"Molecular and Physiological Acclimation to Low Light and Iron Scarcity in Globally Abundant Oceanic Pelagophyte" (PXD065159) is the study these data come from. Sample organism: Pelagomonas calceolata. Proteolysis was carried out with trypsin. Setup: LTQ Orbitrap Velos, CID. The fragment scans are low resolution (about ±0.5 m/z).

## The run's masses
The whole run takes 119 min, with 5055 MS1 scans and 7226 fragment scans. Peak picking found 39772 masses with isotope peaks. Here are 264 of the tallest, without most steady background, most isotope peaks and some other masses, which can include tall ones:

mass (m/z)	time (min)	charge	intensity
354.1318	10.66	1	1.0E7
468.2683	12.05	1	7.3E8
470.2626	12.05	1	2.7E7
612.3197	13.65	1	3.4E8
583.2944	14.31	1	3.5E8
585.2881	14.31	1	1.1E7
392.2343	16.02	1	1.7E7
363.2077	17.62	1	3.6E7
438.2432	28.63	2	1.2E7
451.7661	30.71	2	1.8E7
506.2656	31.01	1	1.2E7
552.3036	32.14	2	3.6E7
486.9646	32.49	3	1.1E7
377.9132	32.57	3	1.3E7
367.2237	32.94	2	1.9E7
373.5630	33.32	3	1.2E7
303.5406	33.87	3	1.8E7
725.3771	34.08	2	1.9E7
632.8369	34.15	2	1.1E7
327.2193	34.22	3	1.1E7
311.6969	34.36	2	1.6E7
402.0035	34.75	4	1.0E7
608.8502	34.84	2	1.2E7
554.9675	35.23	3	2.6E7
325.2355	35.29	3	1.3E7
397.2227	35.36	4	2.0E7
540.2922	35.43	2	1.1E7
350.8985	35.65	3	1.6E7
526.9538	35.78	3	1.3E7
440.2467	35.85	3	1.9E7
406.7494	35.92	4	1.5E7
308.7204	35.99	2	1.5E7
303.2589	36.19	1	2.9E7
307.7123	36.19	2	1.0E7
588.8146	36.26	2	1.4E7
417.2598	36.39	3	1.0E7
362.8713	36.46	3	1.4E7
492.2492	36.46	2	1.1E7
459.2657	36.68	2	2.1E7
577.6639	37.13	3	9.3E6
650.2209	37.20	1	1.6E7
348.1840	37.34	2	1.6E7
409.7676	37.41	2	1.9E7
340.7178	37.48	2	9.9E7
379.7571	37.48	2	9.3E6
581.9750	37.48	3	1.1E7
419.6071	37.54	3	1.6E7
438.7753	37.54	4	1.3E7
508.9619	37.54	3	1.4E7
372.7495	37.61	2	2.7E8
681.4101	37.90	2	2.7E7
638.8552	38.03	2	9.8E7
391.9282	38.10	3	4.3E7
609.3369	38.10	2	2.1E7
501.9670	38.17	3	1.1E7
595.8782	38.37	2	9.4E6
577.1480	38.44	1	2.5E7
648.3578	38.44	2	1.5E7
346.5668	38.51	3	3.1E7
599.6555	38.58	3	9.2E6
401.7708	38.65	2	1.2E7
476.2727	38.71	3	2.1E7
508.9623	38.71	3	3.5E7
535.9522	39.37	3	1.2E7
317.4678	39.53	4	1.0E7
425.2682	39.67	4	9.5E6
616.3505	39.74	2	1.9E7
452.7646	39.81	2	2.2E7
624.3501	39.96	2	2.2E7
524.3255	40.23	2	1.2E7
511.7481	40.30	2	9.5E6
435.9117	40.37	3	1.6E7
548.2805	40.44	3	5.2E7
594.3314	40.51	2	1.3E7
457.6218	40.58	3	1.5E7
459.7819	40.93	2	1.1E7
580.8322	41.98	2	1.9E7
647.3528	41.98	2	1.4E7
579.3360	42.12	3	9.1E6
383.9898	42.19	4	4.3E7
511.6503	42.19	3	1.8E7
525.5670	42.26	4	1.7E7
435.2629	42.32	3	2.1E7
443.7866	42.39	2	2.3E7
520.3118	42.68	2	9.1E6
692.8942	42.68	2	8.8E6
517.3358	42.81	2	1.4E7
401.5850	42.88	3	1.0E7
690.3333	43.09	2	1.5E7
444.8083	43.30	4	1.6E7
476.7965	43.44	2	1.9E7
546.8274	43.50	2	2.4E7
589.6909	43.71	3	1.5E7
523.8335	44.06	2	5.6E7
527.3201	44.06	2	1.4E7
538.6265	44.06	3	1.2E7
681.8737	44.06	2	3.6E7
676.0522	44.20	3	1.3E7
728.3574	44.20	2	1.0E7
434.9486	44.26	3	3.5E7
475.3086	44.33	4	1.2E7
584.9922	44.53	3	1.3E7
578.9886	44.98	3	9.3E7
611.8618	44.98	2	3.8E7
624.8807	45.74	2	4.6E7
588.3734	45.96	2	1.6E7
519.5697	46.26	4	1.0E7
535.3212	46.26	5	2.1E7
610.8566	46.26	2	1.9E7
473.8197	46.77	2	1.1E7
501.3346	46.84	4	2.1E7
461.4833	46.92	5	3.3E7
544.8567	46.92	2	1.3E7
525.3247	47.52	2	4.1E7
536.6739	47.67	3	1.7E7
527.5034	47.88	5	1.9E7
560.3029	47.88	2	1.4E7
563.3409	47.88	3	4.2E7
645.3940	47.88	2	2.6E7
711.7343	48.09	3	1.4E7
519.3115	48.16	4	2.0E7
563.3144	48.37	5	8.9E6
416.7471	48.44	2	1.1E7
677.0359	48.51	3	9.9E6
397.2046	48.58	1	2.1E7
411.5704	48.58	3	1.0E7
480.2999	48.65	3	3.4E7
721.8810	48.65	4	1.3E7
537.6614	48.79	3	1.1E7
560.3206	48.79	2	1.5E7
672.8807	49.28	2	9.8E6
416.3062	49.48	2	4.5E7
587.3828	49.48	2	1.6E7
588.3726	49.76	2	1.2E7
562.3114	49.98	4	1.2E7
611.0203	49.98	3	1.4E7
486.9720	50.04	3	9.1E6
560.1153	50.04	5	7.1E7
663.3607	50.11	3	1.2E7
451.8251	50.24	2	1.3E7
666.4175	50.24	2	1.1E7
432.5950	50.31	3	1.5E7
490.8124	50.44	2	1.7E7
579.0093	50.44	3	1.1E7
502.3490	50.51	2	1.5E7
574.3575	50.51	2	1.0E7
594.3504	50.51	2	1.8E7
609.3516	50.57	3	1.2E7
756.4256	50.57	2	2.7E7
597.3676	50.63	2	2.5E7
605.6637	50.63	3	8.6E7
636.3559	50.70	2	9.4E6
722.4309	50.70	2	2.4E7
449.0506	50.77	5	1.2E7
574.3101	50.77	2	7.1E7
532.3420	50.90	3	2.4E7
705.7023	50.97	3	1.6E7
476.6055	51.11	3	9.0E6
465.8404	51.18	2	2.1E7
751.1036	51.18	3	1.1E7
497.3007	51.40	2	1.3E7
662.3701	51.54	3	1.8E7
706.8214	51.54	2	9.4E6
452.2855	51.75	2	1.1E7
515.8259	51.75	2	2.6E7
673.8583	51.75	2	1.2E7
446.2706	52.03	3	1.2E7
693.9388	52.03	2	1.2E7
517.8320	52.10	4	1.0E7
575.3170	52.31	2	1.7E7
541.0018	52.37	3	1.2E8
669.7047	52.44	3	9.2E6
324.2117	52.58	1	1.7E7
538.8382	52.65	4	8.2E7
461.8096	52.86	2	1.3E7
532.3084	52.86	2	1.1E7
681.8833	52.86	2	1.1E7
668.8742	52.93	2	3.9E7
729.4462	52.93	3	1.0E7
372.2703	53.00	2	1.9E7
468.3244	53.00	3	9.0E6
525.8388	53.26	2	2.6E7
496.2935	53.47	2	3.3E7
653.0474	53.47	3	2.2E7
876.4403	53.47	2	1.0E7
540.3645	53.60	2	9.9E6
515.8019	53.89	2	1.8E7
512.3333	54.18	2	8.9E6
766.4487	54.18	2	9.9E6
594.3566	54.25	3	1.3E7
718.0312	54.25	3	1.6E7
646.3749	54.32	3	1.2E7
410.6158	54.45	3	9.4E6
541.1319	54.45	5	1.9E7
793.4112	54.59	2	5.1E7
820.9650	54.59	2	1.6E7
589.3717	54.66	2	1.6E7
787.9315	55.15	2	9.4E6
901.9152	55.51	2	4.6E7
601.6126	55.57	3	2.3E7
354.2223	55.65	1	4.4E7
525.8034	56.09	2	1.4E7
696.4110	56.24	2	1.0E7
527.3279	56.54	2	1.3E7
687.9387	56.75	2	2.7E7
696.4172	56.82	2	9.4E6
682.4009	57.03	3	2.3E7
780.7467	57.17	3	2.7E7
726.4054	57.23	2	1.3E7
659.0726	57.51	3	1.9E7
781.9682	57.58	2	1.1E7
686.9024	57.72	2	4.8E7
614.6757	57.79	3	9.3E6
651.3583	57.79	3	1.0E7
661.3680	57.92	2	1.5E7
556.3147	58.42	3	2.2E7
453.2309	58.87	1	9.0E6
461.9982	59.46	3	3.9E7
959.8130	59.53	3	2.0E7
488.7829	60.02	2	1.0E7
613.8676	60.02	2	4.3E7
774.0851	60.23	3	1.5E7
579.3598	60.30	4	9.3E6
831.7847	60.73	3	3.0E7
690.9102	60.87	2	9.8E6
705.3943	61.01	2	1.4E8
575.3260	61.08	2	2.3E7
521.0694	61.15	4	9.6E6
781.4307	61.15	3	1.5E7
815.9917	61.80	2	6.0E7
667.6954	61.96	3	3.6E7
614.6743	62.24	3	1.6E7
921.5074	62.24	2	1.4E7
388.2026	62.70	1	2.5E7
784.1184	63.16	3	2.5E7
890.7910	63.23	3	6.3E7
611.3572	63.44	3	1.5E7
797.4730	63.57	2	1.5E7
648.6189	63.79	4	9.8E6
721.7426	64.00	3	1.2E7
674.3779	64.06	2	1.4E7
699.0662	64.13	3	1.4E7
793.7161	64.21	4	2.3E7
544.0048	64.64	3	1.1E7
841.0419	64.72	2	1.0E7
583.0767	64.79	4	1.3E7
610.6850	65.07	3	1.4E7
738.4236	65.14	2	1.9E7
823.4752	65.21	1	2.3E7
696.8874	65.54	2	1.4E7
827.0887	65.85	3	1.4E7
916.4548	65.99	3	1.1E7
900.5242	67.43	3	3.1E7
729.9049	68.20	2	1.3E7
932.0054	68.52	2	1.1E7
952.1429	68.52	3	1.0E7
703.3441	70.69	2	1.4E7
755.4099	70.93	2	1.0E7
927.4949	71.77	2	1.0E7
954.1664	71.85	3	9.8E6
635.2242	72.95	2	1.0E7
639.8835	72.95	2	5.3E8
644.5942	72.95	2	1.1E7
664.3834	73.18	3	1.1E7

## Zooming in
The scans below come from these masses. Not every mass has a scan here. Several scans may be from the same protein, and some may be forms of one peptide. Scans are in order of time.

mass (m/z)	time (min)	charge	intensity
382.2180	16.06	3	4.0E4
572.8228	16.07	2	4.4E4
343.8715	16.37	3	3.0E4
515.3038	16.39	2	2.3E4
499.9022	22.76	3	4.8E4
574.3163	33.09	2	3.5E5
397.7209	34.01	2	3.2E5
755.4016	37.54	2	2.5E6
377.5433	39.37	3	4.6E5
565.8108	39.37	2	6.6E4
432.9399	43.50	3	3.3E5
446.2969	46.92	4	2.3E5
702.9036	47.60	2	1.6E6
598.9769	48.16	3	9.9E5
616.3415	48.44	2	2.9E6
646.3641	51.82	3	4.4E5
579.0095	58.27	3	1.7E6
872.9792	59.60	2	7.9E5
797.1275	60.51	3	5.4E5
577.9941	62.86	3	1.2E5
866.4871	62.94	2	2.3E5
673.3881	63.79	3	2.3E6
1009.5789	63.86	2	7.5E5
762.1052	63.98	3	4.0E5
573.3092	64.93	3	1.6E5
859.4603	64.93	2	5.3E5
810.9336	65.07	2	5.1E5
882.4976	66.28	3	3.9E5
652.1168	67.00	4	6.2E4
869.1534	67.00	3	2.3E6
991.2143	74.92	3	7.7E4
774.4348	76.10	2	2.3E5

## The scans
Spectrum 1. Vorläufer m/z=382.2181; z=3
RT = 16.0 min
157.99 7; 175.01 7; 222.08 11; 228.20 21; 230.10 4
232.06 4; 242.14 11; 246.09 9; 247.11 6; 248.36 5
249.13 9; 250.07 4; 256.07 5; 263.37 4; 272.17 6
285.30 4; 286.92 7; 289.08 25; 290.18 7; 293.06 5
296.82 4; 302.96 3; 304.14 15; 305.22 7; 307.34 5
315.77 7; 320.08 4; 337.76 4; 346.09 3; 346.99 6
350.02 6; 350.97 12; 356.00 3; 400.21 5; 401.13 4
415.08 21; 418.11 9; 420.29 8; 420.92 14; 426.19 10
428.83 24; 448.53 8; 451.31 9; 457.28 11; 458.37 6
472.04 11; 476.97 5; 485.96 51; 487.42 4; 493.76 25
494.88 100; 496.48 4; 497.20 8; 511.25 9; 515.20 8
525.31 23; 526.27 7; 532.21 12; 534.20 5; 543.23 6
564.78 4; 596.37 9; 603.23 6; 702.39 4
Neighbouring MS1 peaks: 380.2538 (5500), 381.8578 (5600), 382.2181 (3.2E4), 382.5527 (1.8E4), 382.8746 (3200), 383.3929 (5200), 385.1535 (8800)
Suggested sequence: [TMT6plex]-GRVANEGGR
Match probability: 98%
Next best: none found
From: Uncharacterized protein (PECAL_6P15540, A0A8J2STJ2)
Assigned peaks: 175.01: y1, 222.08: b2^2, 232.06: y2, 289.08: y3, 418.11: y4, 426.19: b2-NH3, 428.83: b6^2, 457.28: b7^2, 485.96: b8^2, 525.31: b3-NH3, 526.27: b3-NH3 iso1, 532.21: y5, 603.23: y6, 702.39: y7

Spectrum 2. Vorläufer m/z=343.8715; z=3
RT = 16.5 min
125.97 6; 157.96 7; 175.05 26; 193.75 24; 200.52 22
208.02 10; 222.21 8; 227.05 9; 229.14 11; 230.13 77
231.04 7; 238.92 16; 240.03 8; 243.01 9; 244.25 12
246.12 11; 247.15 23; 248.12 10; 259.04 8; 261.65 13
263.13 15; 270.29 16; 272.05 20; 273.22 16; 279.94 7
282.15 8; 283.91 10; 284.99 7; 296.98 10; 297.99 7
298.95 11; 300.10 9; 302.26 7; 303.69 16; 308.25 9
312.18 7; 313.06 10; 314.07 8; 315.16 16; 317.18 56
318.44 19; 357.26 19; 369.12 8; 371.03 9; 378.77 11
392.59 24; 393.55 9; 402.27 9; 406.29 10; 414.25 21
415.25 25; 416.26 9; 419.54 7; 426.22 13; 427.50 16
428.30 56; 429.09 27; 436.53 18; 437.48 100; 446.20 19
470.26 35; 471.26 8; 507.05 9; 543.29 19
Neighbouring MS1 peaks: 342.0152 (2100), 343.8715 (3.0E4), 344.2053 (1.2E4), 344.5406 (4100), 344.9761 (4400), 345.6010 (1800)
Suggested sequence: [TMT6plex]-RTPEAAR
Match probability: 95%
Next best: none found
From: CSN8/PSMD8/EIF3K domain-containing protein (PECAL_2P00830, A0A8J2S914)
Assigned peaks: 175.05: y1, 246.12: y2, 317.18: y3, 357.26: b4^2, 428.30: b6^2, 446.20: y4, 470.26: b2-NH3, 471.26: b2-NH3 iso1, 543.29: y5

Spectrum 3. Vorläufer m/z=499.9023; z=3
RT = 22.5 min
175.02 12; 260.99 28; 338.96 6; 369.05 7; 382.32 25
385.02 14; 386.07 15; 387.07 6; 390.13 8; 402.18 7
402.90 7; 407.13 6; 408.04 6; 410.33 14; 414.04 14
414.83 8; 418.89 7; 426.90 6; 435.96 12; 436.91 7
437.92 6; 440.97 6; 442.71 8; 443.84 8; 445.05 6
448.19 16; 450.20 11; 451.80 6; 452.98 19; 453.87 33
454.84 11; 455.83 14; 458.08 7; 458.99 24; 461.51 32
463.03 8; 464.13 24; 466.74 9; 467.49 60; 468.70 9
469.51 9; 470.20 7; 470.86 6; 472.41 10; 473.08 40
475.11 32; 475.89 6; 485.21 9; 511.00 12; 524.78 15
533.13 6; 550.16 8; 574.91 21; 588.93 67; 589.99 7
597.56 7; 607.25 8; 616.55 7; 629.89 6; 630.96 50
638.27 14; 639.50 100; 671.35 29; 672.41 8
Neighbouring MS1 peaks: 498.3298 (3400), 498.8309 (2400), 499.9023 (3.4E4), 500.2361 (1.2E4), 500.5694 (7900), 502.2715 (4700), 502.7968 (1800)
Suggested sequence: [TMT6plex]-C[Carbamidomethyl]C[Carbamidomethyl]GRGEVQM[Oxidation]R
Match probability: 65%
Next best: none found
From: AMP-dependent synthetase/ligase domain-containing protein (PCAL00307_LOCUS2337, A0A7S3ZLE2), if the peptide is right
Assigned peaks: 175.02: y1, 382.32: b4^2, 390.13: b1, 450.20: y3, 475.11: y8^2 or b6^2, 524.78: b7^2, 550.16: b2, 588.93: b8^2, 607.25: b3

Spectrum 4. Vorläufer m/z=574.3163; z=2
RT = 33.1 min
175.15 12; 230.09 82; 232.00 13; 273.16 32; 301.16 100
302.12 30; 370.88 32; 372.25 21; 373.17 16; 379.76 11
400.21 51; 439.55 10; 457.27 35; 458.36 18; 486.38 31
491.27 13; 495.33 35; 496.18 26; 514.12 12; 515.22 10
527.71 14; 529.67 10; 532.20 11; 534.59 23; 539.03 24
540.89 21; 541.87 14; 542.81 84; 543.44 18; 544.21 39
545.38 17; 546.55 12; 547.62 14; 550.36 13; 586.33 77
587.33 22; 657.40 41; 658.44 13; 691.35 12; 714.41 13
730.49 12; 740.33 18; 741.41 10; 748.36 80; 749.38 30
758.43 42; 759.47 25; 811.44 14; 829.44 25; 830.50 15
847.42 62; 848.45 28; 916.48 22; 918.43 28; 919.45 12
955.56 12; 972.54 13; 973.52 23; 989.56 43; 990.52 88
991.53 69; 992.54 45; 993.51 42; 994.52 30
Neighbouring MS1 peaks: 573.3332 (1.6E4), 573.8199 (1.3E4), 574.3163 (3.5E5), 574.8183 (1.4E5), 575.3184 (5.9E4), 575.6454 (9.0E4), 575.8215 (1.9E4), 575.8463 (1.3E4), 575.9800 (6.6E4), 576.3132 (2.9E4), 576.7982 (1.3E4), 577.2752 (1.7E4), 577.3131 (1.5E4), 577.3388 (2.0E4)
Suggested sequence: [TMT6plex]-AVGEATASGR
Match probability: 99%
Next best: none found
From: Uncharacterized protein (PCAL00307_LOCUS7731, A0A7S3ZSG2)
Assigned peaks: 175.15: y1, 232.00: y2, 273.16: a1, 301.16: b1, 372.25: a2, 400.21: b2, 457.27: b3, 491.27: y5, 586.33: b4, 587.33: b4 iso1, 657.40: b5, 658.44: b5 iso1, 691.35: y7, 740.33: b6-H2O, 741.41: b6-H2O iso1, 748.36: y8, 749.38: y8 iso1, 758.43: b6, 759.47: b6 iso1, 811.44: b7-H2O, 829.44: b7, 830.50: b7 iso1, 847.42: y9, 848.45: y9 iso1, 916.48: b8, 955.56: b9-H2O, 973.52: b9

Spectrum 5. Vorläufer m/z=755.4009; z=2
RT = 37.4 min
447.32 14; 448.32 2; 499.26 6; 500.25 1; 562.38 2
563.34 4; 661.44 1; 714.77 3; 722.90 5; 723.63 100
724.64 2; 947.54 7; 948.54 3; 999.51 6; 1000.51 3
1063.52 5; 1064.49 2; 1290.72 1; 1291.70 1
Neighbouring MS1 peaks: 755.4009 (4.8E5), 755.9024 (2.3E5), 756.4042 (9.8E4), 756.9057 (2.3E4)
Suggested sequence: [TMT6plex]-AM[Oxidation]DSAQVDAK[TMT6plex]
Match probability: 99%
Next best: none found
From: Uncharacterized protein (PCAL00307_LOCUS5212, A0A7S3ZPH3)
Assigned peaks: 447.32: y2, 562.38: y3, 563.34: b3, 661.44: y4, 947.54: y7, 948.54: b7, 1063.52: b8, 1064.49: b8 iso1

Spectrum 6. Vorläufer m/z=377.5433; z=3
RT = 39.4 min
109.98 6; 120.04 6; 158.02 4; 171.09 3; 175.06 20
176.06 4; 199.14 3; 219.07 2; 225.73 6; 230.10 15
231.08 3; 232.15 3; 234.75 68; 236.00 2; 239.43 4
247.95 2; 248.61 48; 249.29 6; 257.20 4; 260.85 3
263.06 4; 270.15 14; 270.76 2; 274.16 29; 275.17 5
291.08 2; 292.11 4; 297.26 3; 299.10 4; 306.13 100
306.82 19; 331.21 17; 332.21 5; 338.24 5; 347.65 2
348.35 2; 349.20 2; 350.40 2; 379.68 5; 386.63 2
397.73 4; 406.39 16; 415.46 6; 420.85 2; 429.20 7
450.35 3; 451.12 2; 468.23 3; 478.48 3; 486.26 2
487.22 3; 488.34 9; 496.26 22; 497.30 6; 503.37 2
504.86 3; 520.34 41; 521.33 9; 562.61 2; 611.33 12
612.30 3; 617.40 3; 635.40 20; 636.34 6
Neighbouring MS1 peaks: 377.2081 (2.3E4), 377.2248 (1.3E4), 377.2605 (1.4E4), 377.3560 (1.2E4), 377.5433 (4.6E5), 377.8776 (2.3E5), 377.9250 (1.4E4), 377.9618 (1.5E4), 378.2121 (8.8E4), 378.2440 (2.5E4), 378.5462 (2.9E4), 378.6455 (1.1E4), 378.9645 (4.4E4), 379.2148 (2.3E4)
Suggested sequence: [TMT6plex]-EHDFVVR
Match probability: 99%
Next best: none found
From: ACT domain-containing protein (PCAL00307_LOCUS16441, A0A7S4A1U3)
Assigned peaks: 109.98: imm H, 120.04: imm F, 175.06: y1, 248.61: b2^2, 274.16: y2, 306.13: b3^2, 331.21: a1, 496.26: b2, 497.30: b2 iso1, 520.34: y4, 521.33: y4 iso1, 611.33: b3, 612.30: b3 iso1, 635.40: y5, 636.34: y5 iso1

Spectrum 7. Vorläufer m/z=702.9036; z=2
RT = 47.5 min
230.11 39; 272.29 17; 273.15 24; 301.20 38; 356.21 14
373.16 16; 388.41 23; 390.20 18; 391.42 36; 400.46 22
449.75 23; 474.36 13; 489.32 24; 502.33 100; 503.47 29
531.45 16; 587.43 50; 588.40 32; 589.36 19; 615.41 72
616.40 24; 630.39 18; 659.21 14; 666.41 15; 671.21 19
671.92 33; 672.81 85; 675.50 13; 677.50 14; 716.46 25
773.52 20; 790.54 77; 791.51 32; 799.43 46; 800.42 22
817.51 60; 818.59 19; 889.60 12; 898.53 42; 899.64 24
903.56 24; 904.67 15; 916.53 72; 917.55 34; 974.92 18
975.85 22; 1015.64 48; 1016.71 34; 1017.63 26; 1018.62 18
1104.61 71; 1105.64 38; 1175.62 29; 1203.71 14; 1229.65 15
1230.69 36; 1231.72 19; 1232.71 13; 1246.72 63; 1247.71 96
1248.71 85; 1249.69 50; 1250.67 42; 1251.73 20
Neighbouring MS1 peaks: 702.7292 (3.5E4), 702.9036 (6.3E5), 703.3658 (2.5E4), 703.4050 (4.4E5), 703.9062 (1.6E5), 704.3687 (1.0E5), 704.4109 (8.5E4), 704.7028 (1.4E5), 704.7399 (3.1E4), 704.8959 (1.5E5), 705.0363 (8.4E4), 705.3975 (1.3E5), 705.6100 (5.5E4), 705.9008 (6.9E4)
Suggested sequence: [TMT6plex]-ASNITTVVTNR
Match probability: 99%
Next best: none found
From: AMP-dependent synthetase/ligase domain-containing protein (PCAL00307_LOCUS2337, A0A7S3ZLE2)
Assigned peaks: 273.15: a1, 301.20: b1, 373.16: y3-NH3, 388.41: b2, 390.20: y3, 474.36: a3, 489.32: y4, 502.33: b3, 503.47: b3 iso1, 587.43: a4, 588.40: y5, 615.41: b4, 616.40: b4 iso1, 716.46: b5, 790.54: y7, 791.51: y7 iso1, 817.51: b6, 818.59: b6 iso1, 898.53: b7-H2O, 899.64: b7-H2O iso1, 903.56: y8, 904.67: y8 iso1, 916.53: b7, 917.55: b7 iso1, 1015.64: b8, 1016.71: b8 iso1, 1017.63: y9, 1018.62: y9 iso1, 1104.61: y10, 1105.64: y10 iso1, 1230.69: b10, 1231.72: b10 iso1

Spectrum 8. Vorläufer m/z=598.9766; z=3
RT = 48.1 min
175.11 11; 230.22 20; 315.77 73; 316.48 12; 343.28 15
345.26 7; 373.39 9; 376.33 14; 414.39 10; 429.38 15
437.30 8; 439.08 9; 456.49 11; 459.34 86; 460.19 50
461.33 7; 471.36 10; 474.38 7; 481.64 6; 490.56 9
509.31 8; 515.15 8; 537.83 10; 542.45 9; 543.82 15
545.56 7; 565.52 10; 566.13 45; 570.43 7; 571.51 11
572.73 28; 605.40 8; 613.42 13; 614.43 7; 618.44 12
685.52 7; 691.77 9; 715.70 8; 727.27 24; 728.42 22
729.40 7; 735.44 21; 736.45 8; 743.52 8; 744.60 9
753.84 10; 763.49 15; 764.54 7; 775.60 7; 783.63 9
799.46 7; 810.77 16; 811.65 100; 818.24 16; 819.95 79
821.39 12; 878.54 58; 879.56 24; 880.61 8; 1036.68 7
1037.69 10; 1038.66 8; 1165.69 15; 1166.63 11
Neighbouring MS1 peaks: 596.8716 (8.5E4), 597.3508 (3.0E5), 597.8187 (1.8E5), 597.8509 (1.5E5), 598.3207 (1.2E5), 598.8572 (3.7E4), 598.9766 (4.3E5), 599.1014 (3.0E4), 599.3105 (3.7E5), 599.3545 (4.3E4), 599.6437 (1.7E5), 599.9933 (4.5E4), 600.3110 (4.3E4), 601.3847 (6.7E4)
Suggested sequence: [TMT6plex]-IAGEYDTADAIRDR
Match probability: 95%
Next best: none found
From: SAP domain-containing protein (PCAL00307_LOCUS8543, A0A7S3ZT26)
Assigned peaks: 175.11: y1, 315.77: y5^2, 343.28: b1, 345.26: y9^3, 414.39: b2, 429.38: y3-NH3, 459.34: y8^2, 471.36: b3, 490.56: b7^2, 542.45: y4-NH3, 613.42: y5-NH3, 614.43: y5-NH3 iso1, 691.77: y12^2, 744.60: b12-H2O^2, 753.84: b12^2, 763.49: b5, 764.54: b5 iso1, 799.46: y7-NH3, 878.54: b6, 879.56: b6 iso1, 1165.69: b9, 1166.63: b9 iso1

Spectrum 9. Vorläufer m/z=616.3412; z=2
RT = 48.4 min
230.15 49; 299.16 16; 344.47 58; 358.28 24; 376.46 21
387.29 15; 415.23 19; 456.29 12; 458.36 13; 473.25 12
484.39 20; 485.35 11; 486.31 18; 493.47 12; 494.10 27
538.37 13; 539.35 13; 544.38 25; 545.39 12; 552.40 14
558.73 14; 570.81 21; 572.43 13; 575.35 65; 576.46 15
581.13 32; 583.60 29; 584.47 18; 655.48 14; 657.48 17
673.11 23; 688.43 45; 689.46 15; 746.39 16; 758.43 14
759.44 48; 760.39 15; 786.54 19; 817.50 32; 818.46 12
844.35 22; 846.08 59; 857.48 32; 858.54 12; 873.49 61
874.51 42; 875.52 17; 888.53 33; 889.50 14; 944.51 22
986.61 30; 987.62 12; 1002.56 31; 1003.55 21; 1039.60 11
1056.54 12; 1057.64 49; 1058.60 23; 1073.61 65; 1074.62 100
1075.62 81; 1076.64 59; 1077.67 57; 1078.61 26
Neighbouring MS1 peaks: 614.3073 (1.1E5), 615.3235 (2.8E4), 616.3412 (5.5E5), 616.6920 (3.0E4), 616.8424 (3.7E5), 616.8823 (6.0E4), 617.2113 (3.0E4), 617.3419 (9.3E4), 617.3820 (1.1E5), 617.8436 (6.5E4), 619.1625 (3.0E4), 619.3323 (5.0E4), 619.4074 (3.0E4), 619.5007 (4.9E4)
Suggested sequence: [TMT6plex]-NAC[Carbamidomethyl]LANLAR
Match probability: 99%
Next best: none found
From: Peptidase M1 leukotriene A4 hydrolase/aminopeptidase C-terminal domain-containing protein (PCAL00307_LOCUS6127, A0A7S3ZQH5)
Assigned peaks: 387.29: a2, 415.23: b2, 456.29: y4-NH3, 473.25: y4, 544.38: y5, 545.39: y5 iso1, 575.35: b3, 576.46: b3 iso1, 657.48: y6, 688.43: b4, 689.46: b4 iso1, 759.44: b5, 760.39: b5 iso1, 817.50: y7, 818.46: y7 iso1, 873.49: b6, 874.51: b6 iso1, 888.53: y8, 889.50: y8 iso1, 986.61: b7, 987.62: b7 iso1, 1039.60: b8-H2O, 1057.64: b8, 1058.60: b8 iso1

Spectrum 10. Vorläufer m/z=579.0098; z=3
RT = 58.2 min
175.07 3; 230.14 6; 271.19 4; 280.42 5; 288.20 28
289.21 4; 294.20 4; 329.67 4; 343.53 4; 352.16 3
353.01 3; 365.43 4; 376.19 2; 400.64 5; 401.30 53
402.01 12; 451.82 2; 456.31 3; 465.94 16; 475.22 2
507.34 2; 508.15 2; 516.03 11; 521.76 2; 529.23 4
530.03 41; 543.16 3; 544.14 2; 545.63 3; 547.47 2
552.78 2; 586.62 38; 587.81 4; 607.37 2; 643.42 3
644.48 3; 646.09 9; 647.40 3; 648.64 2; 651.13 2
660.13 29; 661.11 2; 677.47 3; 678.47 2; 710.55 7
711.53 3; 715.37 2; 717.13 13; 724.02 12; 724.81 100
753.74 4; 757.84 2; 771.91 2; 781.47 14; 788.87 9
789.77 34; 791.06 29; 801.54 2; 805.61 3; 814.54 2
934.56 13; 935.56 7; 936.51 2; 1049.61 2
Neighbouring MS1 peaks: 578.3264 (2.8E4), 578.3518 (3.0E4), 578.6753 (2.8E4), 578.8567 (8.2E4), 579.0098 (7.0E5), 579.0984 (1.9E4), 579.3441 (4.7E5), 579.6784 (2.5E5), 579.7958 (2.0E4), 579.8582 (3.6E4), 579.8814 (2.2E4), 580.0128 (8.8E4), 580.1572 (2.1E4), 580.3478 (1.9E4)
Suggested sequence: [TMT6plex]-K[TMT6plex]VDEQLFELR
Match probability: 99%
Next best: none found
From: Peptidase M1 leukotriene A4 hydrolase/aminopeptidase C-terminal domain-containing protein (PCAL00307_LOCUS6127, A0A7S3ZQH5)
Assigned peaks: 175.07: y1, 271.19: y2-NH3, 288.20: y2, 294.20: b1^2, 401.30: b3^2, 465.94: b4^2, 530.03: b5^2, 586.62: b6^2, 660.13: b7^2, 677.47: y5, 678.47: y5 iso1, 724.81: b8^2, 801.54: b3, 805.61: y6, 934.56: y7, 935.56: y7 iso1, 1049.61: y8

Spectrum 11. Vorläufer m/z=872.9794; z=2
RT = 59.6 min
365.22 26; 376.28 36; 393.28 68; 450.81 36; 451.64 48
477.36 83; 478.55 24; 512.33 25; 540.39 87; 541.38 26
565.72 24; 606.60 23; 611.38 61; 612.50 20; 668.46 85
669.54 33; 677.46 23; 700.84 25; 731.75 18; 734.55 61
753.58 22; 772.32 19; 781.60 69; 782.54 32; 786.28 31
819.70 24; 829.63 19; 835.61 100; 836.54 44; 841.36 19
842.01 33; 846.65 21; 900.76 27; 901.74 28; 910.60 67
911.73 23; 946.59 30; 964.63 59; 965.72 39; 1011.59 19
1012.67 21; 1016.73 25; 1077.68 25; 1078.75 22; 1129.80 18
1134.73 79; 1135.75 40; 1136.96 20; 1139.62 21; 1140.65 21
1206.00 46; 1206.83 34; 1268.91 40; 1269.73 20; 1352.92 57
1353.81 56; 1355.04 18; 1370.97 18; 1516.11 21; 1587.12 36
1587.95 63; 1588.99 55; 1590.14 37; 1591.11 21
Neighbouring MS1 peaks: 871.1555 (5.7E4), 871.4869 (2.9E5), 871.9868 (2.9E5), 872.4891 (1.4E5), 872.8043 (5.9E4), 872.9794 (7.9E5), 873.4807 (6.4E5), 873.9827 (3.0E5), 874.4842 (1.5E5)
Suggested sequence: [TMT6plex]-YFAGLETGAETK[TMT6plex]
Match probability: 99%
Next best: none found
From: ATP phosphoribosyltransferase (PCAL00307_LOCUS11860, A0A7S3ZWN9)
Assigned peaks: 365.22: a1, 376.28: y1, 393.28: b1, 477.36: y2, 478.55: y2 iso1, 512.33: a2, 540.39: b2, 541.38: b2 iso1, 606.60: y3, 611.38: b3, 612.50: b3 iso1, 668.46: b4, 669.54: b4 iso1, 677.46: y4, 734.55: y5, 753.58: a5, 781.60: b5, 782.54: b5 iso1, 835.61: y6, 836.54: y6 iso1, 910.60: b6, 911.73: b6 iso1, 946.59: y7-H2O, 964.63: y7, 965.72: y7 iso1, 1011.59: b7, 1077.68: y8, 1078.75: y8 iso1, 1134.73: y9, 1135.75: y9 iso1, 1139.62: b9, 1352.92: y11, 1353.81: y11 iso1

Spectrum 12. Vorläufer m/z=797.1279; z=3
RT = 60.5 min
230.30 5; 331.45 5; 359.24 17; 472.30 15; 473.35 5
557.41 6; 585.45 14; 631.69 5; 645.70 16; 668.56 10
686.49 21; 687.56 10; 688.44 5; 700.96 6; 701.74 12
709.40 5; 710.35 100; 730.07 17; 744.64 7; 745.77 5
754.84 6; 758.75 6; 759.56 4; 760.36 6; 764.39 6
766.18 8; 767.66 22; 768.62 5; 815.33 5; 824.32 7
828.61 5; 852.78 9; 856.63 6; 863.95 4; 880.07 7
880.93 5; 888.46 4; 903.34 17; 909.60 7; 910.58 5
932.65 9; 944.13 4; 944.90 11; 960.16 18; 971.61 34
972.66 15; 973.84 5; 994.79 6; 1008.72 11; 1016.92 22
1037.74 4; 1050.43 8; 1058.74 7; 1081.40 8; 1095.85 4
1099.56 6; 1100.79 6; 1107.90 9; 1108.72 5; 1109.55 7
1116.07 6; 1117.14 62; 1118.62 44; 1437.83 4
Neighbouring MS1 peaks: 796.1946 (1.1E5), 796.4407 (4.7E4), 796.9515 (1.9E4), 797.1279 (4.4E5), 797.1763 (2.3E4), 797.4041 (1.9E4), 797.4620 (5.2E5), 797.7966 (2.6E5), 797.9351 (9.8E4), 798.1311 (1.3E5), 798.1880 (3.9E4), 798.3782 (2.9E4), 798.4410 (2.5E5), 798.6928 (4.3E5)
Suggested sequence: [TMT6plex]-ELLTVADEK[TMT6plex]STLQQTVR
Match probability: 99%
Next best: none found
From: Uncharacterized protein (PCAL00307_LOCUS2050, A0A7S3ZL06)
Assigned peaks: 359.24: b1, 472.30: b2, 473.35: b2 iso1, 557.41: a3, 585.45: b3, 645.70: y9^2, 668.56: b4-H2O, 686.49: b4, 687.56: b4 iso1, 700.96: y10-H2O^2, 710.35: y10^2, 767.66: y11^2, 852.78: y13^2, 856.63: b6, 880.07: b12^2, 903.34: y14^2, 932.65: y8, 944.13: b13^2, 971.61: b7, 972.66: b7 iso1, 1058.74: b15^2, 1100.79: b8

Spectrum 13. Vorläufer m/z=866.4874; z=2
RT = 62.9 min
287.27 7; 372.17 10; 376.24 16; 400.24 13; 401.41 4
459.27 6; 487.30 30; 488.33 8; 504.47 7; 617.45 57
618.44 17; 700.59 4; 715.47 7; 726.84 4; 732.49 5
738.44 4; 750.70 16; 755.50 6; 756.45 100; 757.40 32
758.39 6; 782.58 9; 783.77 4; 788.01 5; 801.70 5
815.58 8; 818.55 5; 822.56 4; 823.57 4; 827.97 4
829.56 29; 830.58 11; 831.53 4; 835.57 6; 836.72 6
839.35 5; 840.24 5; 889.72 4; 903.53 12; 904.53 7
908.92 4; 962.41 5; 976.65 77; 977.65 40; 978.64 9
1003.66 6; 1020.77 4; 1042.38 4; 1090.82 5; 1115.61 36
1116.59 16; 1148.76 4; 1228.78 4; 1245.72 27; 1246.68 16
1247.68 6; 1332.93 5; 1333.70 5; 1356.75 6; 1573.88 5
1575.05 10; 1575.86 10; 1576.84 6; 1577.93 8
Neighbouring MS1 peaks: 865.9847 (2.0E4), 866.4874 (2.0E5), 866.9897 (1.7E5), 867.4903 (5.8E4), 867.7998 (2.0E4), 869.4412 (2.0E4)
Suggested sequence: [TMT6plex]-GLSPGDFPDLQK[TMT6plex]
Match probability: 99%
Next best: none found
From: Dynamin-type G domain-containing protein (PECAL_4P07120, A0A8J2WYG8)
Assigned peaks: 287.27: b1, 376.24: y1, 400.24: b2, 401.41: b2 iso1, 459.27: a3, 487.30: b3, 488.33: b3 iso1, 504.47: y2, 617.45: y3, 618.44: y3 iso1, 715.47: y4-NH3, 732.49: y4, 738.44: b6-H2O, 756.45: b6, 757.40: b6 iso1, 829.56: y5, 830.58: y5 iso1, 903.53: b7, 904.53: b7 iso1, 976.65: y6, 977.65: y6 iso1, 1115.61: b9, 1116.59: b9 iso1, 1148.76: y8, 1245.72: y9, 1246.68: y9 iso1, 1356.75: b11

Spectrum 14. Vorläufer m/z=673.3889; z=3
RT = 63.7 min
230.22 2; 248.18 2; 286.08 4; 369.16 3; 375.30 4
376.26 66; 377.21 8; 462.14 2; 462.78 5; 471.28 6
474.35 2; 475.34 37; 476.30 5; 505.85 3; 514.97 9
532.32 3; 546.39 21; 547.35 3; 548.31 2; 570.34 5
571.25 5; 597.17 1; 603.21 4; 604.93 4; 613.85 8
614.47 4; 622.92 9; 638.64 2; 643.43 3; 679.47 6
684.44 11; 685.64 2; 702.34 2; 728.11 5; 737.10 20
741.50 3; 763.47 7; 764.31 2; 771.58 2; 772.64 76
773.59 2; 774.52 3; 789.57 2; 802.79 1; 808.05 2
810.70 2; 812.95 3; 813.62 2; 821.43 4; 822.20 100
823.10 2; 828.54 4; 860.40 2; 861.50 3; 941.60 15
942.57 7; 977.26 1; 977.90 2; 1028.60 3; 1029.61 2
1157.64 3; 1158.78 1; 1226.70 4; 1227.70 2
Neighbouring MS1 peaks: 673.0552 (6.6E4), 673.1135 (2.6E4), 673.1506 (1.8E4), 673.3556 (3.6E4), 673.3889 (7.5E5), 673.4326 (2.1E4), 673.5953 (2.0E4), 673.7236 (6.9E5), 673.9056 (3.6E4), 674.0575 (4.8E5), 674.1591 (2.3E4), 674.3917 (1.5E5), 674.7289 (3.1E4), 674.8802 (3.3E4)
Suggested sequence: [TMT6plex]-VNQIGSLSESIDAVK[TMT6plex]
Match probability: 99%
Next best: none found
From: phosphopyruvate hydratase (PCAL00307_LOCUS10991, A0A7S4E7G4)
Assigned peaks: 376.26: y1, 377.21: y1 iso1, 471.28: b7^2, 475.34: y2, 476.30: y2 iso1, 505.85: b8-H2O^2, 514.97: b8^2, 546.39: y3, 547.35: y3 iso1, 570.34: b9-H2O^2, 613.85: b10-H2O^2, 622.92: b10^2, 643.43: y4-H2O, 679.47: b11^2, 684.44: b4, 737.10: b12^2, 741.50: b5, 763.47: b13-H2O^2, 772.64: b13^2, 774.52: y5, 812.95: b14-H2O^2, 822.20: b14^2, 828.54: b6, 861.50: y6, 941.60: b7, 942.57: b7 iso1, 1028.60: b8, 1029.61: b8 iso1, 1157.64: b9, 1158.78: b9 iso1, 1226.70: b10-H2O

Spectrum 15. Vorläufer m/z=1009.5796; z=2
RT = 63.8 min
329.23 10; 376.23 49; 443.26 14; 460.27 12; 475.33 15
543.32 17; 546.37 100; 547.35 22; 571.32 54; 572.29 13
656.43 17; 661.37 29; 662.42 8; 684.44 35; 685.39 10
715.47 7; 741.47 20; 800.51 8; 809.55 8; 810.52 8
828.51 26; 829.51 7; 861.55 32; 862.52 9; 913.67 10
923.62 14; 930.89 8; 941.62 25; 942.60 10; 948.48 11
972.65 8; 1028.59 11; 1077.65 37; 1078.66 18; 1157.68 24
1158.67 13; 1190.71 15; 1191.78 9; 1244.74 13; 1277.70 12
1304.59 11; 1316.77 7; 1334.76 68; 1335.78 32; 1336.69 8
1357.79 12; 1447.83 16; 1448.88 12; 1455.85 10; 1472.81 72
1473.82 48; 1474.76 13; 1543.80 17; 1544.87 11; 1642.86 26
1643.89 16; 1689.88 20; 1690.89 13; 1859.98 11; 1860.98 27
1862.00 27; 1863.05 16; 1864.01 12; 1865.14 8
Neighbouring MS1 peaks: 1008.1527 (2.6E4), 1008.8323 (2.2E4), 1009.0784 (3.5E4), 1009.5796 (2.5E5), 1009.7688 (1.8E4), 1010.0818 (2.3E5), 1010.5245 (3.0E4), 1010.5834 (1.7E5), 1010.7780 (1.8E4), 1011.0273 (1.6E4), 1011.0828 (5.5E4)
The same neutral mass as scan 14, at another charge and at about the same time. The peaks in common include that scan's b6, b7, b8, b9, y1, y2, y3 and y6.
Suggested sequence: [TMT6plex]-VNQIGSLSESIDAVK[TMT6plex]
Match probability: 99%
Next best: none found
From: phosphopyruvate hydratase (PCAL00307_LOCUS10991, A0A7S4E7G4)
Assigned peaks: 329.23: b1, 376.23: y1, 443.26: b2, 475.33: y2, 543.32: a3, 546.37: y3, 547.35: y3 iso1, 571.32: b3, 572.29: b3 iso1, 656.43: a4, 661.37: y4, 662.42: y4 iso1, 684.44: b4, 685.39: b4 iso1, 715.47: y12-H2O^2, 741.47: b5, 800.51: a6, 828.51: b6, 829.51: b6 iso1, 861.55: y6, 862.52: y6 iso1, 923.62: b7-H2O, 941.62: b7, 942.60: b7 iso1, 972.65: y7-H2O, 1028.59: b8, 1077.65: y8, 1078.66: y8 iso1, 1157.68: b9, 1158.67: b9 iso1, 1190.71: y9, 1191.78: y9 iso1, 1244.74: b10, 1277.70: y10, 1316.77: y11-H2O, 1334.76: y11, 1335.78: y11 iso1, 1357.79: b11, 1447.83: y12, 1448.88: y12 iso1, 1455.85: b12-NH3, 1472.81: b12, 1473.82: b12 iso1, 1543.80: b13, 1544.87: b13 iso1, 1642.86: b14, 1643.89: b14 iso1, 1689.88: y14, 1690.89: y14 iso1

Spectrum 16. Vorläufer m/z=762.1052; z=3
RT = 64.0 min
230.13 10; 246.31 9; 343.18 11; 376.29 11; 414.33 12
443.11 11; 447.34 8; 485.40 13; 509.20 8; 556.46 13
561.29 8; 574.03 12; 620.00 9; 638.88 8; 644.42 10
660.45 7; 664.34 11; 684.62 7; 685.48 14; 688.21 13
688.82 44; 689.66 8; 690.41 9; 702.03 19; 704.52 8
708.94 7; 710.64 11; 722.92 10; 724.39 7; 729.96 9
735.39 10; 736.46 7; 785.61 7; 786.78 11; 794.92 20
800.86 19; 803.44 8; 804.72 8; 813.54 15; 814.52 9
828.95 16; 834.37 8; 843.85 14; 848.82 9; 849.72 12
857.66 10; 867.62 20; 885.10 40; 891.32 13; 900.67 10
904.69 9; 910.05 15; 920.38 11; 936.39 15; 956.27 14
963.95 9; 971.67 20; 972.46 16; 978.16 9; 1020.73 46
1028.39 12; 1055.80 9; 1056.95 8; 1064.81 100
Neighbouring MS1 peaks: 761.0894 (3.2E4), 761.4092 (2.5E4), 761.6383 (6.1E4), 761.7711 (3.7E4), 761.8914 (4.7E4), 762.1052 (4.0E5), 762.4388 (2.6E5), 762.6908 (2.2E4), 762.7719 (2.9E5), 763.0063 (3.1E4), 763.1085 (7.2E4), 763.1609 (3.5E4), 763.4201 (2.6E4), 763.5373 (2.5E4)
Suggested sequence: [TMT6plex]-LAAAEQALAAEK[TMT6plex]AAAAEAR
Match probability: 99%
Next best: none found
From: Uncharacterized protein (PCAL00307_LOCUS2050, A0A7S3ZL06)
Assigned peaks: 246.31: y2, 414.33: b2, 485.40: b3, 556.46: b4, 561.29: b10-H2O^2, 644.42: y11^2, 685.48: b5, 785.61: a6, 800.86: y14^2, 804.72: b12-H2O^2, 813.54: b6 or b12^2, 900.67: y16^2, 920.38: b15^2, 936.39: y17^2, 971.67: y18^2, 1055.80: b18^2

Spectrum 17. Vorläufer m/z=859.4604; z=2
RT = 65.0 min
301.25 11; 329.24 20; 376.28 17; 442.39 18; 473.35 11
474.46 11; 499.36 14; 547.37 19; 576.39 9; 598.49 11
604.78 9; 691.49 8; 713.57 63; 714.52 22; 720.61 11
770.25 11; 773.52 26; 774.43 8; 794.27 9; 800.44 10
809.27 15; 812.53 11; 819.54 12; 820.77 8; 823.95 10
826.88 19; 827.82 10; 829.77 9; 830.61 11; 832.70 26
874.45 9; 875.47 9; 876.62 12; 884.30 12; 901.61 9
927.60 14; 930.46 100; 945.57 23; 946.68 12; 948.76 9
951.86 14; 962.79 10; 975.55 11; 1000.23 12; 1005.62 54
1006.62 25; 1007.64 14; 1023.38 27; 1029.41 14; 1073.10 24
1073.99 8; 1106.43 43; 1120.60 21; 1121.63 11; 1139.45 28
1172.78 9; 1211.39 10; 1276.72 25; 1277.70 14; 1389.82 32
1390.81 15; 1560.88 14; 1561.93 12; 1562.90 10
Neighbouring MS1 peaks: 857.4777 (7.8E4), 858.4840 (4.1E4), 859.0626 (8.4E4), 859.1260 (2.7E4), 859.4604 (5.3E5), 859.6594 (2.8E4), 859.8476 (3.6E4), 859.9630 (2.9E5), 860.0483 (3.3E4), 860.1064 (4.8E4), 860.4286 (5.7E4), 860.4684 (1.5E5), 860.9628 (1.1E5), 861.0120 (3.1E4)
Suggested sequence: [TMT6plex]-VIGVDMTPEMLQR
Match probability: 99%
Next best: none found
From: Arsenite methyltransferase (PECAL_1P30460, A0A8J2WTG8)
Assigned peaks: 301.25: a1, 329.24: b1, 442.39: b2, 499.36: b3, 547.37: y4, 598.49: b4, 713.57: b5, 714.52: b5 iso1, 773.52: y6, 774.43: y6 iso1, 874.45: y7, 927.60: b7-H2O, 945.57: b7, 946.68: b7 iso1, 1005.62: y8, 1006.62: y8 iso1, 1120.60: y9, 1121.63: y9 iso1, 1276.72: y11, 1277.70: y11 iso1, 1389.82: y12, 1390.81: y12 iso1

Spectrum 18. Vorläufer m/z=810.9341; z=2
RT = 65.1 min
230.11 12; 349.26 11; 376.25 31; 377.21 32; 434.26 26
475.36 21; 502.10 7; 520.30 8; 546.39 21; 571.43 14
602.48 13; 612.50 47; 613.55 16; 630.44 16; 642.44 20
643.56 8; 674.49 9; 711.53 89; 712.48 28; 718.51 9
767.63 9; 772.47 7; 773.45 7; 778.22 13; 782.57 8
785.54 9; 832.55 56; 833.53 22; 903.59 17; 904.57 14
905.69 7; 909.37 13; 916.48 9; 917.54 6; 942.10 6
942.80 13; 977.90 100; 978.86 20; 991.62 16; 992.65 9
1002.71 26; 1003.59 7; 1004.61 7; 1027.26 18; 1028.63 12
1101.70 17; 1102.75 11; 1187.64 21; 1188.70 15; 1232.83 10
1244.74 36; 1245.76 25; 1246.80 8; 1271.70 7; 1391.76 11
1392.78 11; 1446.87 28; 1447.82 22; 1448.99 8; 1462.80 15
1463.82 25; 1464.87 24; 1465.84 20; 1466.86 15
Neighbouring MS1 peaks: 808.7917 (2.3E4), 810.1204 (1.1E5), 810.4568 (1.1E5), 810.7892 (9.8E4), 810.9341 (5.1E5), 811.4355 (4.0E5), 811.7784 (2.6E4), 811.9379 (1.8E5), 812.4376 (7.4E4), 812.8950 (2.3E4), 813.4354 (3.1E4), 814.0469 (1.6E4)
Suggested sequence: [TMT6plex]-FGPVSDAVVMVDR
Match probability: 99%
Next best: none found
From: RRM domain-containing protein (PCAL00307_LOCUS3014, A0A7S3ZM10)
Assigned peaks: 349.26: a1, 377.21: b1, 434.26: b2, 520.30: y4, 602.48: a4, 612.50: b4-H2O, 613.55: b4-H2O iso1, 630.44: b4, 718.51: y6, 772.47: y7-NH3, 832.55: b6, 833.53: b6 iso1, 903.59: b7, 904.57: y8, 905.69: y8 iso1, 991.62: y9, 992.65: y9 iso1, 1002.71: b8, 1003.59: b8 iso1, 1101.70: b9, 1102.75: b9 iso1, 1187.64: y11, 1188.70: y11 iso1, 1232.83: b10, 1244.74: y12, 1245.76: y12 iso1, 1446.87: b12, 1447.82: b12 iso1

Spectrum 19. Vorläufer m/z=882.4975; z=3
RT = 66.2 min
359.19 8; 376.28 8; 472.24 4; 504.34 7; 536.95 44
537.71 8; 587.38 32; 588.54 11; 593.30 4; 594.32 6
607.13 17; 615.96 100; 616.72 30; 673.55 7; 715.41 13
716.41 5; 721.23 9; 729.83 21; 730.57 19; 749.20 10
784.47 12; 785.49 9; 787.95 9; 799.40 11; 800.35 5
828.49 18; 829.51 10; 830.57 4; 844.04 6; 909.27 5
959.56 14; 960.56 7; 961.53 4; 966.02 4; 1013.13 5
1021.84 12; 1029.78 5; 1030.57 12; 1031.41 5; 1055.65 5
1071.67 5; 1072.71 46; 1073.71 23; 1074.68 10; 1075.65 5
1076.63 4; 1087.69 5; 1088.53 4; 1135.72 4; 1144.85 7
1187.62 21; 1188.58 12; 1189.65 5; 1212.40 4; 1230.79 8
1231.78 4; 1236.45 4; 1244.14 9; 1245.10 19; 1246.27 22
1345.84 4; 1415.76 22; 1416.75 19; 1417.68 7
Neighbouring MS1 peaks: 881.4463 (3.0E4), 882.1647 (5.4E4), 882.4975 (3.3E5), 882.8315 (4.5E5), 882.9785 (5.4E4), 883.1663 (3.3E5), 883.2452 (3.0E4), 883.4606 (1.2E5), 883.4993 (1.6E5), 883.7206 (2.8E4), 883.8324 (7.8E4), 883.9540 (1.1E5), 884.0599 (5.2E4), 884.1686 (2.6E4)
Suggested sequence: [TMT6plex]-EIDQLMIDLDGTPNK[TMT6plex]QK[TMT6plex]
Match probability: 99%
Next best: none found
From: phosphopyruvate hydratase (PCAL00307_LOCUS10991, A0A7S4E7G4)
Assigned peaks: 359.19: b1, 376.28: y1, 472.24: b2, 504.34: y2, 536.95: y5^2 or b7^2, 587.38: b3, 588.54: b3 iso1, 594.32: b8^2, 615.96: y7^2, 673.55: y8^2, 715.41: b4, 716.41: b4 iso1, 729.83: y9^2, 828.49: b5, 829.51: b5 iso1, 844.04: y11^2, 959.56: b6, 960.56: b6 iso1, 966.02: y13^2, 1030.57: y14^2, 1071.67: b15^2, 1072.71: y5, 1073.71: y5 iso1, 1087.69: y15^2, 1187.62: b8, 1188.58: b8 iso1, 1230.79: y7, 1231.78: y7 iso1, 1345.84: y8, 1415.76: b10, 1416.75: b10 iso1

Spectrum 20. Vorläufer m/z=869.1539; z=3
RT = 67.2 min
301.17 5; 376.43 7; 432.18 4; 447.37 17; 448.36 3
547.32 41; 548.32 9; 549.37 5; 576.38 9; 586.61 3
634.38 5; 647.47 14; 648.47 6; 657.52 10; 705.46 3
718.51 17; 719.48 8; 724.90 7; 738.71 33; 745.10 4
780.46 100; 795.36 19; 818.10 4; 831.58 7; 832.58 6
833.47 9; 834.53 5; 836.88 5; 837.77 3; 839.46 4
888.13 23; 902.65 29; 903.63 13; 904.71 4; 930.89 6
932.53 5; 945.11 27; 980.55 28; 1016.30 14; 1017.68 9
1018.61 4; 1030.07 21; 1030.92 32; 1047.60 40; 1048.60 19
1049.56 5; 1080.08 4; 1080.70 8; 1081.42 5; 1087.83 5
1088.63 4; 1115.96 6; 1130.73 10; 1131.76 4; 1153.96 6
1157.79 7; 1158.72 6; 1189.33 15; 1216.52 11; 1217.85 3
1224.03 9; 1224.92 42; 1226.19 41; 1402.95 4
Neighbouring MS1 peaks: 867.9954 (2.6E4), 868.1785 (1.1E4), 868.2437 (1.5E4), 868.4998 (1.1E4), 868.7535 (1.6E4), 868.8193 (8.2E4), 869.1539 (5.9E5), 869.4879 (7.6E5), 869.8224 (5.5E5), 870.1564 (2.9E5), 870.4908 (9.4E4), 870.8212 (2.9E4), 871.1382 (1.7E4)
Suggested sequence: [TMT6plex]-AMDSAQVDAK[TMT6plex]IDALAAEAK[TMT6plex]
Match probability: 99%
Next best: none found
From: Uncharacterized protein (PCAL00307_LOCUS5212, A0A7S3ZPH3)
Assigned peaks: 301.17: b1, 376.43: y1, 432.18: b2, 447.37: y2, 448.36: y2 iso1, 547.32: b3, 548.32: b3 iso1, 576.38: y3, 634.38: b4, 647.47: y4, 648.47: y4 iso1, 705.46: b5, 718.51: y5, 719.48: y5 iso1, 738.71: b10^2, 780.46: y11^2, 795.36: b11^2, 831.58: y6, 833.47: b6, 834.53: b6 iso1, 888.13: b13^2, 902.65: y7, 903.63: y7 iso1, 932.53: b7, 1017.68: y8, 1018.61: y8 iso1, 1030.07: y16^2, 1047.60: b8, 1048.60: b8 iso1, 1080.08: b17^2, 1087.83: y17^2, 1130.73: y9, 1131.76: y9 iso1

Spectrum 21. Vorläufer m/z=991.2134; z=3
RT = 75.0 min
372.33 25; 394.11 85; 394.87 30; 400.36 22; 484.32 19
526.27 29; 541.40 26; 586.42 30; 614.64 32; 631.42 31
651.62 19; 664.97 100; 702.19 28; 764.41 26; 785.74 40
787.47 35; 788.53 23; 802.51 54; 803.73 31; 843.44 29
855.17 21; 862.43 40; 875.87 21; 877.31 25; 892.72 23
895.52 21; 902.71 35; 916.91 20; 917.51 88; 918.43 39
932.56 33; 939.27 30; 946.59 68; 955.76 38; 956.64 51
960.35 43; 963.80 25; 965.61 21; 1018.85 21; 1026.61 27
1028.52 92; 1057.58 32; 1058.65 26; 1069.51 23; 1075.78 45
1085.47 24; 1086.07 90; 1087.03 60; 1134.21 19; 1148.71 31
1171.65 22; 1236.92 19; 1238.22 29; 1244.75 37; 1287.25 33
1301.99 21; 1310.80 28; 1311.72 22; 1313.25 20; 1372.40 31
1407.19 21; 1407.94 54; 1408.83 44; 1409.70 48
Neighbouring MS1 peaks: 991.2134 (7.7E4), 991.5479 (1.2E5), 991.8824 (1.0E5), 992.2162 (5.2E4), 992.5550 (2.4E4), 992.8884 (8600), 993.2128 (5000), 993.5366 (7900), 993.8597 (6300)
Suggested sequence: [TMT6plex]-GITSVDDASLLTLEGALLADSAAGLGRR
Match probability: 90%
Next best: none found
From: ACT domain-containing protein (PCAL00307_LOCUS16441, A0A7S4A1U3)
Assigned peaks: 372.33: a2, 400.36: b2, 541.40: y5-NH3, 651.62: b11^2, 702.19: b12^2, 785.74: y16^2, 787.47: y8, 802.51: b6, 892.72: y18^2, 902.71: y9, 917.51: b7, 918.43: b7 iso1, 1026.61: b19-H2O^2, 1028.52: y21^2, 1075.78: b9, 1086.07: y22^2, 1134.21: y23-H2O^2, 1301.99: b11, 1310.80: y14-NH3, 1311.72: y14-NH3 iso1

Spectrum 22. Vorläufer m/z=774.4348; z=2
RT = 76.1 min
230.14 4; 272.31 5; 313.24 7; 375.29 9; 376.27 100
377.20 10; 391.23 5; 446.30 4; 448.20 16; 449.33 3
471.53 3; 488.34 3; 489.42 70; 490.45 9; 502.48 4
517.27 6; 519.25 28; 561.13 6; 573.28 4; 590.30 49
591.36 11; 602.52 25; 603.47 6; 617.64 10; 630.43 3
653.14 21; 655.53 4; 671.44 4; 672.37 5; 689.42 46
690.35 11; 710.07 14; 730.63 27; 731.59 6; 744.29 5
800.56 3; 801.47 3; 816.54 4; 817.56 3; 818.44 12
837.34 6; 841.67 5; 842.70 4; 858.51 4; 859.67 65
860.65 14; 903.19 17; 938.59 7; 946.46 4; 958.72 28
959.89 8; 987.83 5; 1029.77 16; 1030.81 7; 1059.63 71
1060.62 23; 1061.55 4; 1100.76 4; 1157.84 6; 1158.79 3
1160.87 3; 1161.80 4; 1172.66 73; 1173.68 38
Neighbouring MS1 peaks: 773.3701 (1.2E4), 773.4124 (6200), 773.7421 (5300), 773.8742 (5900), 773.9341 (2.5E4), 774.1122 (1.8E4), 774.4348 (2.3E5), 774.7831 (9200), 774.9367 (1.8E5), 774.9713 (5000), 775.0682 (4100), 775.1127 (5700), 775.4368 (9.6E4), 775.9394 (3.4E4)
Suggested sequence: [Acetyl]-SNFGAAVEQLLK[TMT6plex]
Match probability: 99%
Next best: none found
From: Uncharacterized protein (PECAL_1P30290, A0A8J2WSE8)
Assigned peaks: 376.27: y1, 377.20: y1 iso1, 391.23: b3, 448.20: b4, 449.33: b4 iso1, 489.42: y2, 490.45: y2 iso1, 519.25: b5, 573.28: b6-NH3, 590.30: b6, 591.36: b6 iso1, 602.52: y3, 603.47: y3 iso1, 653.14: y10^2, 671.44: b7-H2O, 672.37: b7-NH3, 689.42: b7, 690.35: b7 iso1, 710.07: y11^2, 730.63: y4, 731.59: y4 iso1, 800.56: b8-H2O, 801.47: b8-NH3, 818.44: b8, 841.67: y5-H2O, 842.70: y5-H2O iso1, 859.67: y5, 860.65: y5 iso1, 946.46: b9, 958.72: y6, 959.89: y6 iso1, 1029.77: y7, 1030.81: y7 iso1, 1059.63: b10, 1060.62: b10 iso1, 1100.76: y8, 1157.84: y9, 1158.79: y9 iso1, 1172.66: b11, 1173.68: b11 iso1

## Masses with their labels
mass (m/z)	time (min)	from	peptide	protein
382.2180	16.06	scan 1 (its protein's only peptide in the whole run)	[TMT6plex]-GRVANEGGR	Uncharacterized protein (A0A8J2STJ2) (rests on one peptide)
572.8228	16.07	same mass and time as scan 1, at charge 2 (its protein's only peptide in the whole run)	[TMT6plex]-GRVANEGGR	Uncharacterized protein (A0A8J2STJ2) (rests on one peptide)
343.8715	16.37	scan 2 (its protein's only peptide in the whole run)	[TMT6plex]-RTPEAAR	CSN8/PSMD8/EIF3K domain-containing protein (A0A8J2S914) (rests on one peptide)
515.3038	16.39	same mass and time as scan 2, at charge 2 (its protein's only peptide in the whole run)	[TMT6plex]-RTPEAAR	CSN8/PSMD8/EIF3K domain-containing protein (A0A8J2S914) (rests on one peptide)
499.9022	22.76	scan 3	[TMT6plex]-C[Carbamidomethyl]C[Carbamidomethyl]GRGEVQM[Oxidation]R (uncertain)	AMP-dependent synthetase/ligase domain-containing protein (A0A7S3ZLE2), if the peptide is right
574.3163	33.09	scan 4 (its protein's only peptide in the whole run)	[TMT6plex]-AVGEATASGR	Uncharacterized protein (A0A7S3ZSG2) (rests on one peptide)
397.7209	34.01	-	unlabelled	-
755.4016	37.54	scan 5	[TMT6plex]-AM[Oxidation]DSAQVDAK[TMT6plex]	Uncharacterized protein (A0A7S3ZPH3)
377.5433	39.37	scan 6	[TMT6plex]-EHDFVVR	ACT domain-containing protein (A0A7S4A1U3)
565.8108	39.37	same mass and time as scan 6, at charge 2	[TMT6plex]-EHDFVVR	ACT domain-containing protein (A0A7S4A1U3)
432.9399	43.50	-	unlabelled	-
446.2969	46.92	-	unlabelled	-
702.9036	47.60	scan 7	[TMT6plex]-ASNITTVVTNR	AMP-dependent synthetase/ligase domain-containing protein (A0A7S3ZLE2)
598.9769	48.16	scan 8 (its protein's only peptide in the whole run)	[TMT6plex]-IAGEYDTADAIRDR	SAP domain-containing protein (A0A7S3ZT26) (rests on one peptide)
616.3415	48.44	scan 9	[TMT6plex]-NAC[Carbamidomethyl]LANLAR	Peptidase M1 leukotriene A4 hydrolase/aminopeptidase C-terminal domain-containing protein (A0A7S3ZQH5)
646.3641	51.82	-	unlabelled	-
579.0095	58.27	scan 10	[TMT6plex]-K[TMT6plex]VDEQLFELR	Peptidase M1 leukotriene A4 hydrolase/aminopeptidase C-terminal domain-containing protein (A0A7S3ZQH5)
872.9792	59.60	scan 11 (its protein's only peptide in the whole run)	[TMT6plex]-YFAGLETGAETK[TMT6plex]	ATP phosphoribosyltransferase (A0A7S3ZWN9) (rests on one peptide)
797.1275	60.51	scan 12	[TMT6plex]-ELLTVADEK[TMT6plex]STLQQTVR	Uncharacterized protein (A0A7S3ZL06)
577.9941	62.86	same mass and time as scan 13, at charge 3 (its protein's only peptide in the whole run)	[TMT6plex]-GLSPGDFPDLQK[TMT6plex]	Dynamin-type G domain-containing protein (A0A8J2WYG8) (rests on one peptide)
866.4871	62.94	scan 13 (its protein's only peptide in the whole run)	[TMT6plex]-GLSPGDFPDLQK[TMT6plex]	Dynamin-type G domain-containing protein (A0A8J2WYG8) (rests on one peptide)
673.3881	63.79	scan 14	[TMT6plex]-VNQIGSLSESIDAVK[TMT6plex]	phosphopyruvate hydratase (A0A7S4E7G4)
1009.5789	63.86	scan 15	[TMT6plex]-VNQIGSLSESIDAVK[TMT6plex]	phosphopyruvate hydratase (A0A7S4E7G4)
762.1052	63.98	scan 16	[TMT6plex]-LAAAEQALAAEK[TMT6plex]AAAAEAR	Uncharacterized protein (A0A7S3ZL06)
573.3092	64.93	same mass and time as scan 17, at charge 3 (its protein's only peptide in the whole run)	[TMT6plex]-VIGVDMTPEMLQR	Arsenite methyltransferase (A0A8J2WTG8) (rests on one peptide)
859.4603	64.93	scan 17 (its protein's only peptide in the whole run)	[TMT6plex]-VIGVDMTPEMLQR	Arsenite methyltransferase (A0A8J2WTG8) (rests on one peptide)
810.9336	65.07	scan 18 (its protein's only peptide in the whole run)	[TMT6plex]-FGPVSDAVVMVDR	RRM domain-containing protein (A0A7S3ZM10) (rests on one peptide)
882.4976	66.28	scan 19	[TMT6plex]-EIDQLMIDLDGTPNK[TMT6plex]QK[TMT6plex]	phosphopyruvate hydratase (A0A7S4E7G4)
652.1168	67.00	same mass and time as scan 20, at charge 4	[TMT6plex]-AMDSAQVDAK[TMT6plex]IDALAAEAK[TMT6plex]	Uncharacterized protein (A0A7S3ZPH3)
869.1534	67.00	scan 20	[TMT6plex]-AMDSAQVDAK[TMT6plex]IDALAAEAK[TMT6plex]	Uncharacterized protein (A0A7S3ZPH3)
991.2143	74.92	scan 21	[TMT6plex]-GITSVDDASLLTLEGALLADSAAGLGRR	ACT domain-containing protein (A0A7S4A1U3)
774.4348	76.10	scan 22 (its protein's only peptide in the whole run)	[Acetyl]-SNFGAAVEQLLK[TMT6plex]	Uncharacterized protein (A0A8J2WSE8) (rests on one peptide)

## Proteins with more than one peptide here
- Scans 5 and 20: 2 peptides of Uncharacterized protein (PCAL00307_LOCUS5212, A0A7S3ZPH3). These scans cover residues 29-47 of its 105 residues.
- Scans 6 and 21: 2 peptides of ACT domain-containing protein (PCAL00307_LOCUS16441, A0A7S4A1U3). These scans cover residues 401-428 and 589-595 of its 931 residues.
- Scans 9 and 10: 2 peptides of Peptidase M1 leukotriene A4 hydrolase/aminopeptidase C-terminal domain-containing protein (PCAL00307_LOCUS6127, A0A7S3ZQH5). These scans cover residues 548-557 and 730-738 of its 915 residues.
- Scans 12 and 16: 2 peptides of Uncharacterized protein (PCAL00307_LOCUS2050, A0A7S3ZL06). These scans cover residues 53-69 and 150-168 of its 313 residues.
- Scans 14, 15 and 19: 2 peptides of phosphopyruvate hydratase (PCAL00307_LOCUS10991, A0A7S4E7G4). These scans cover residues 121-137 and 385-399 of its 477 residues.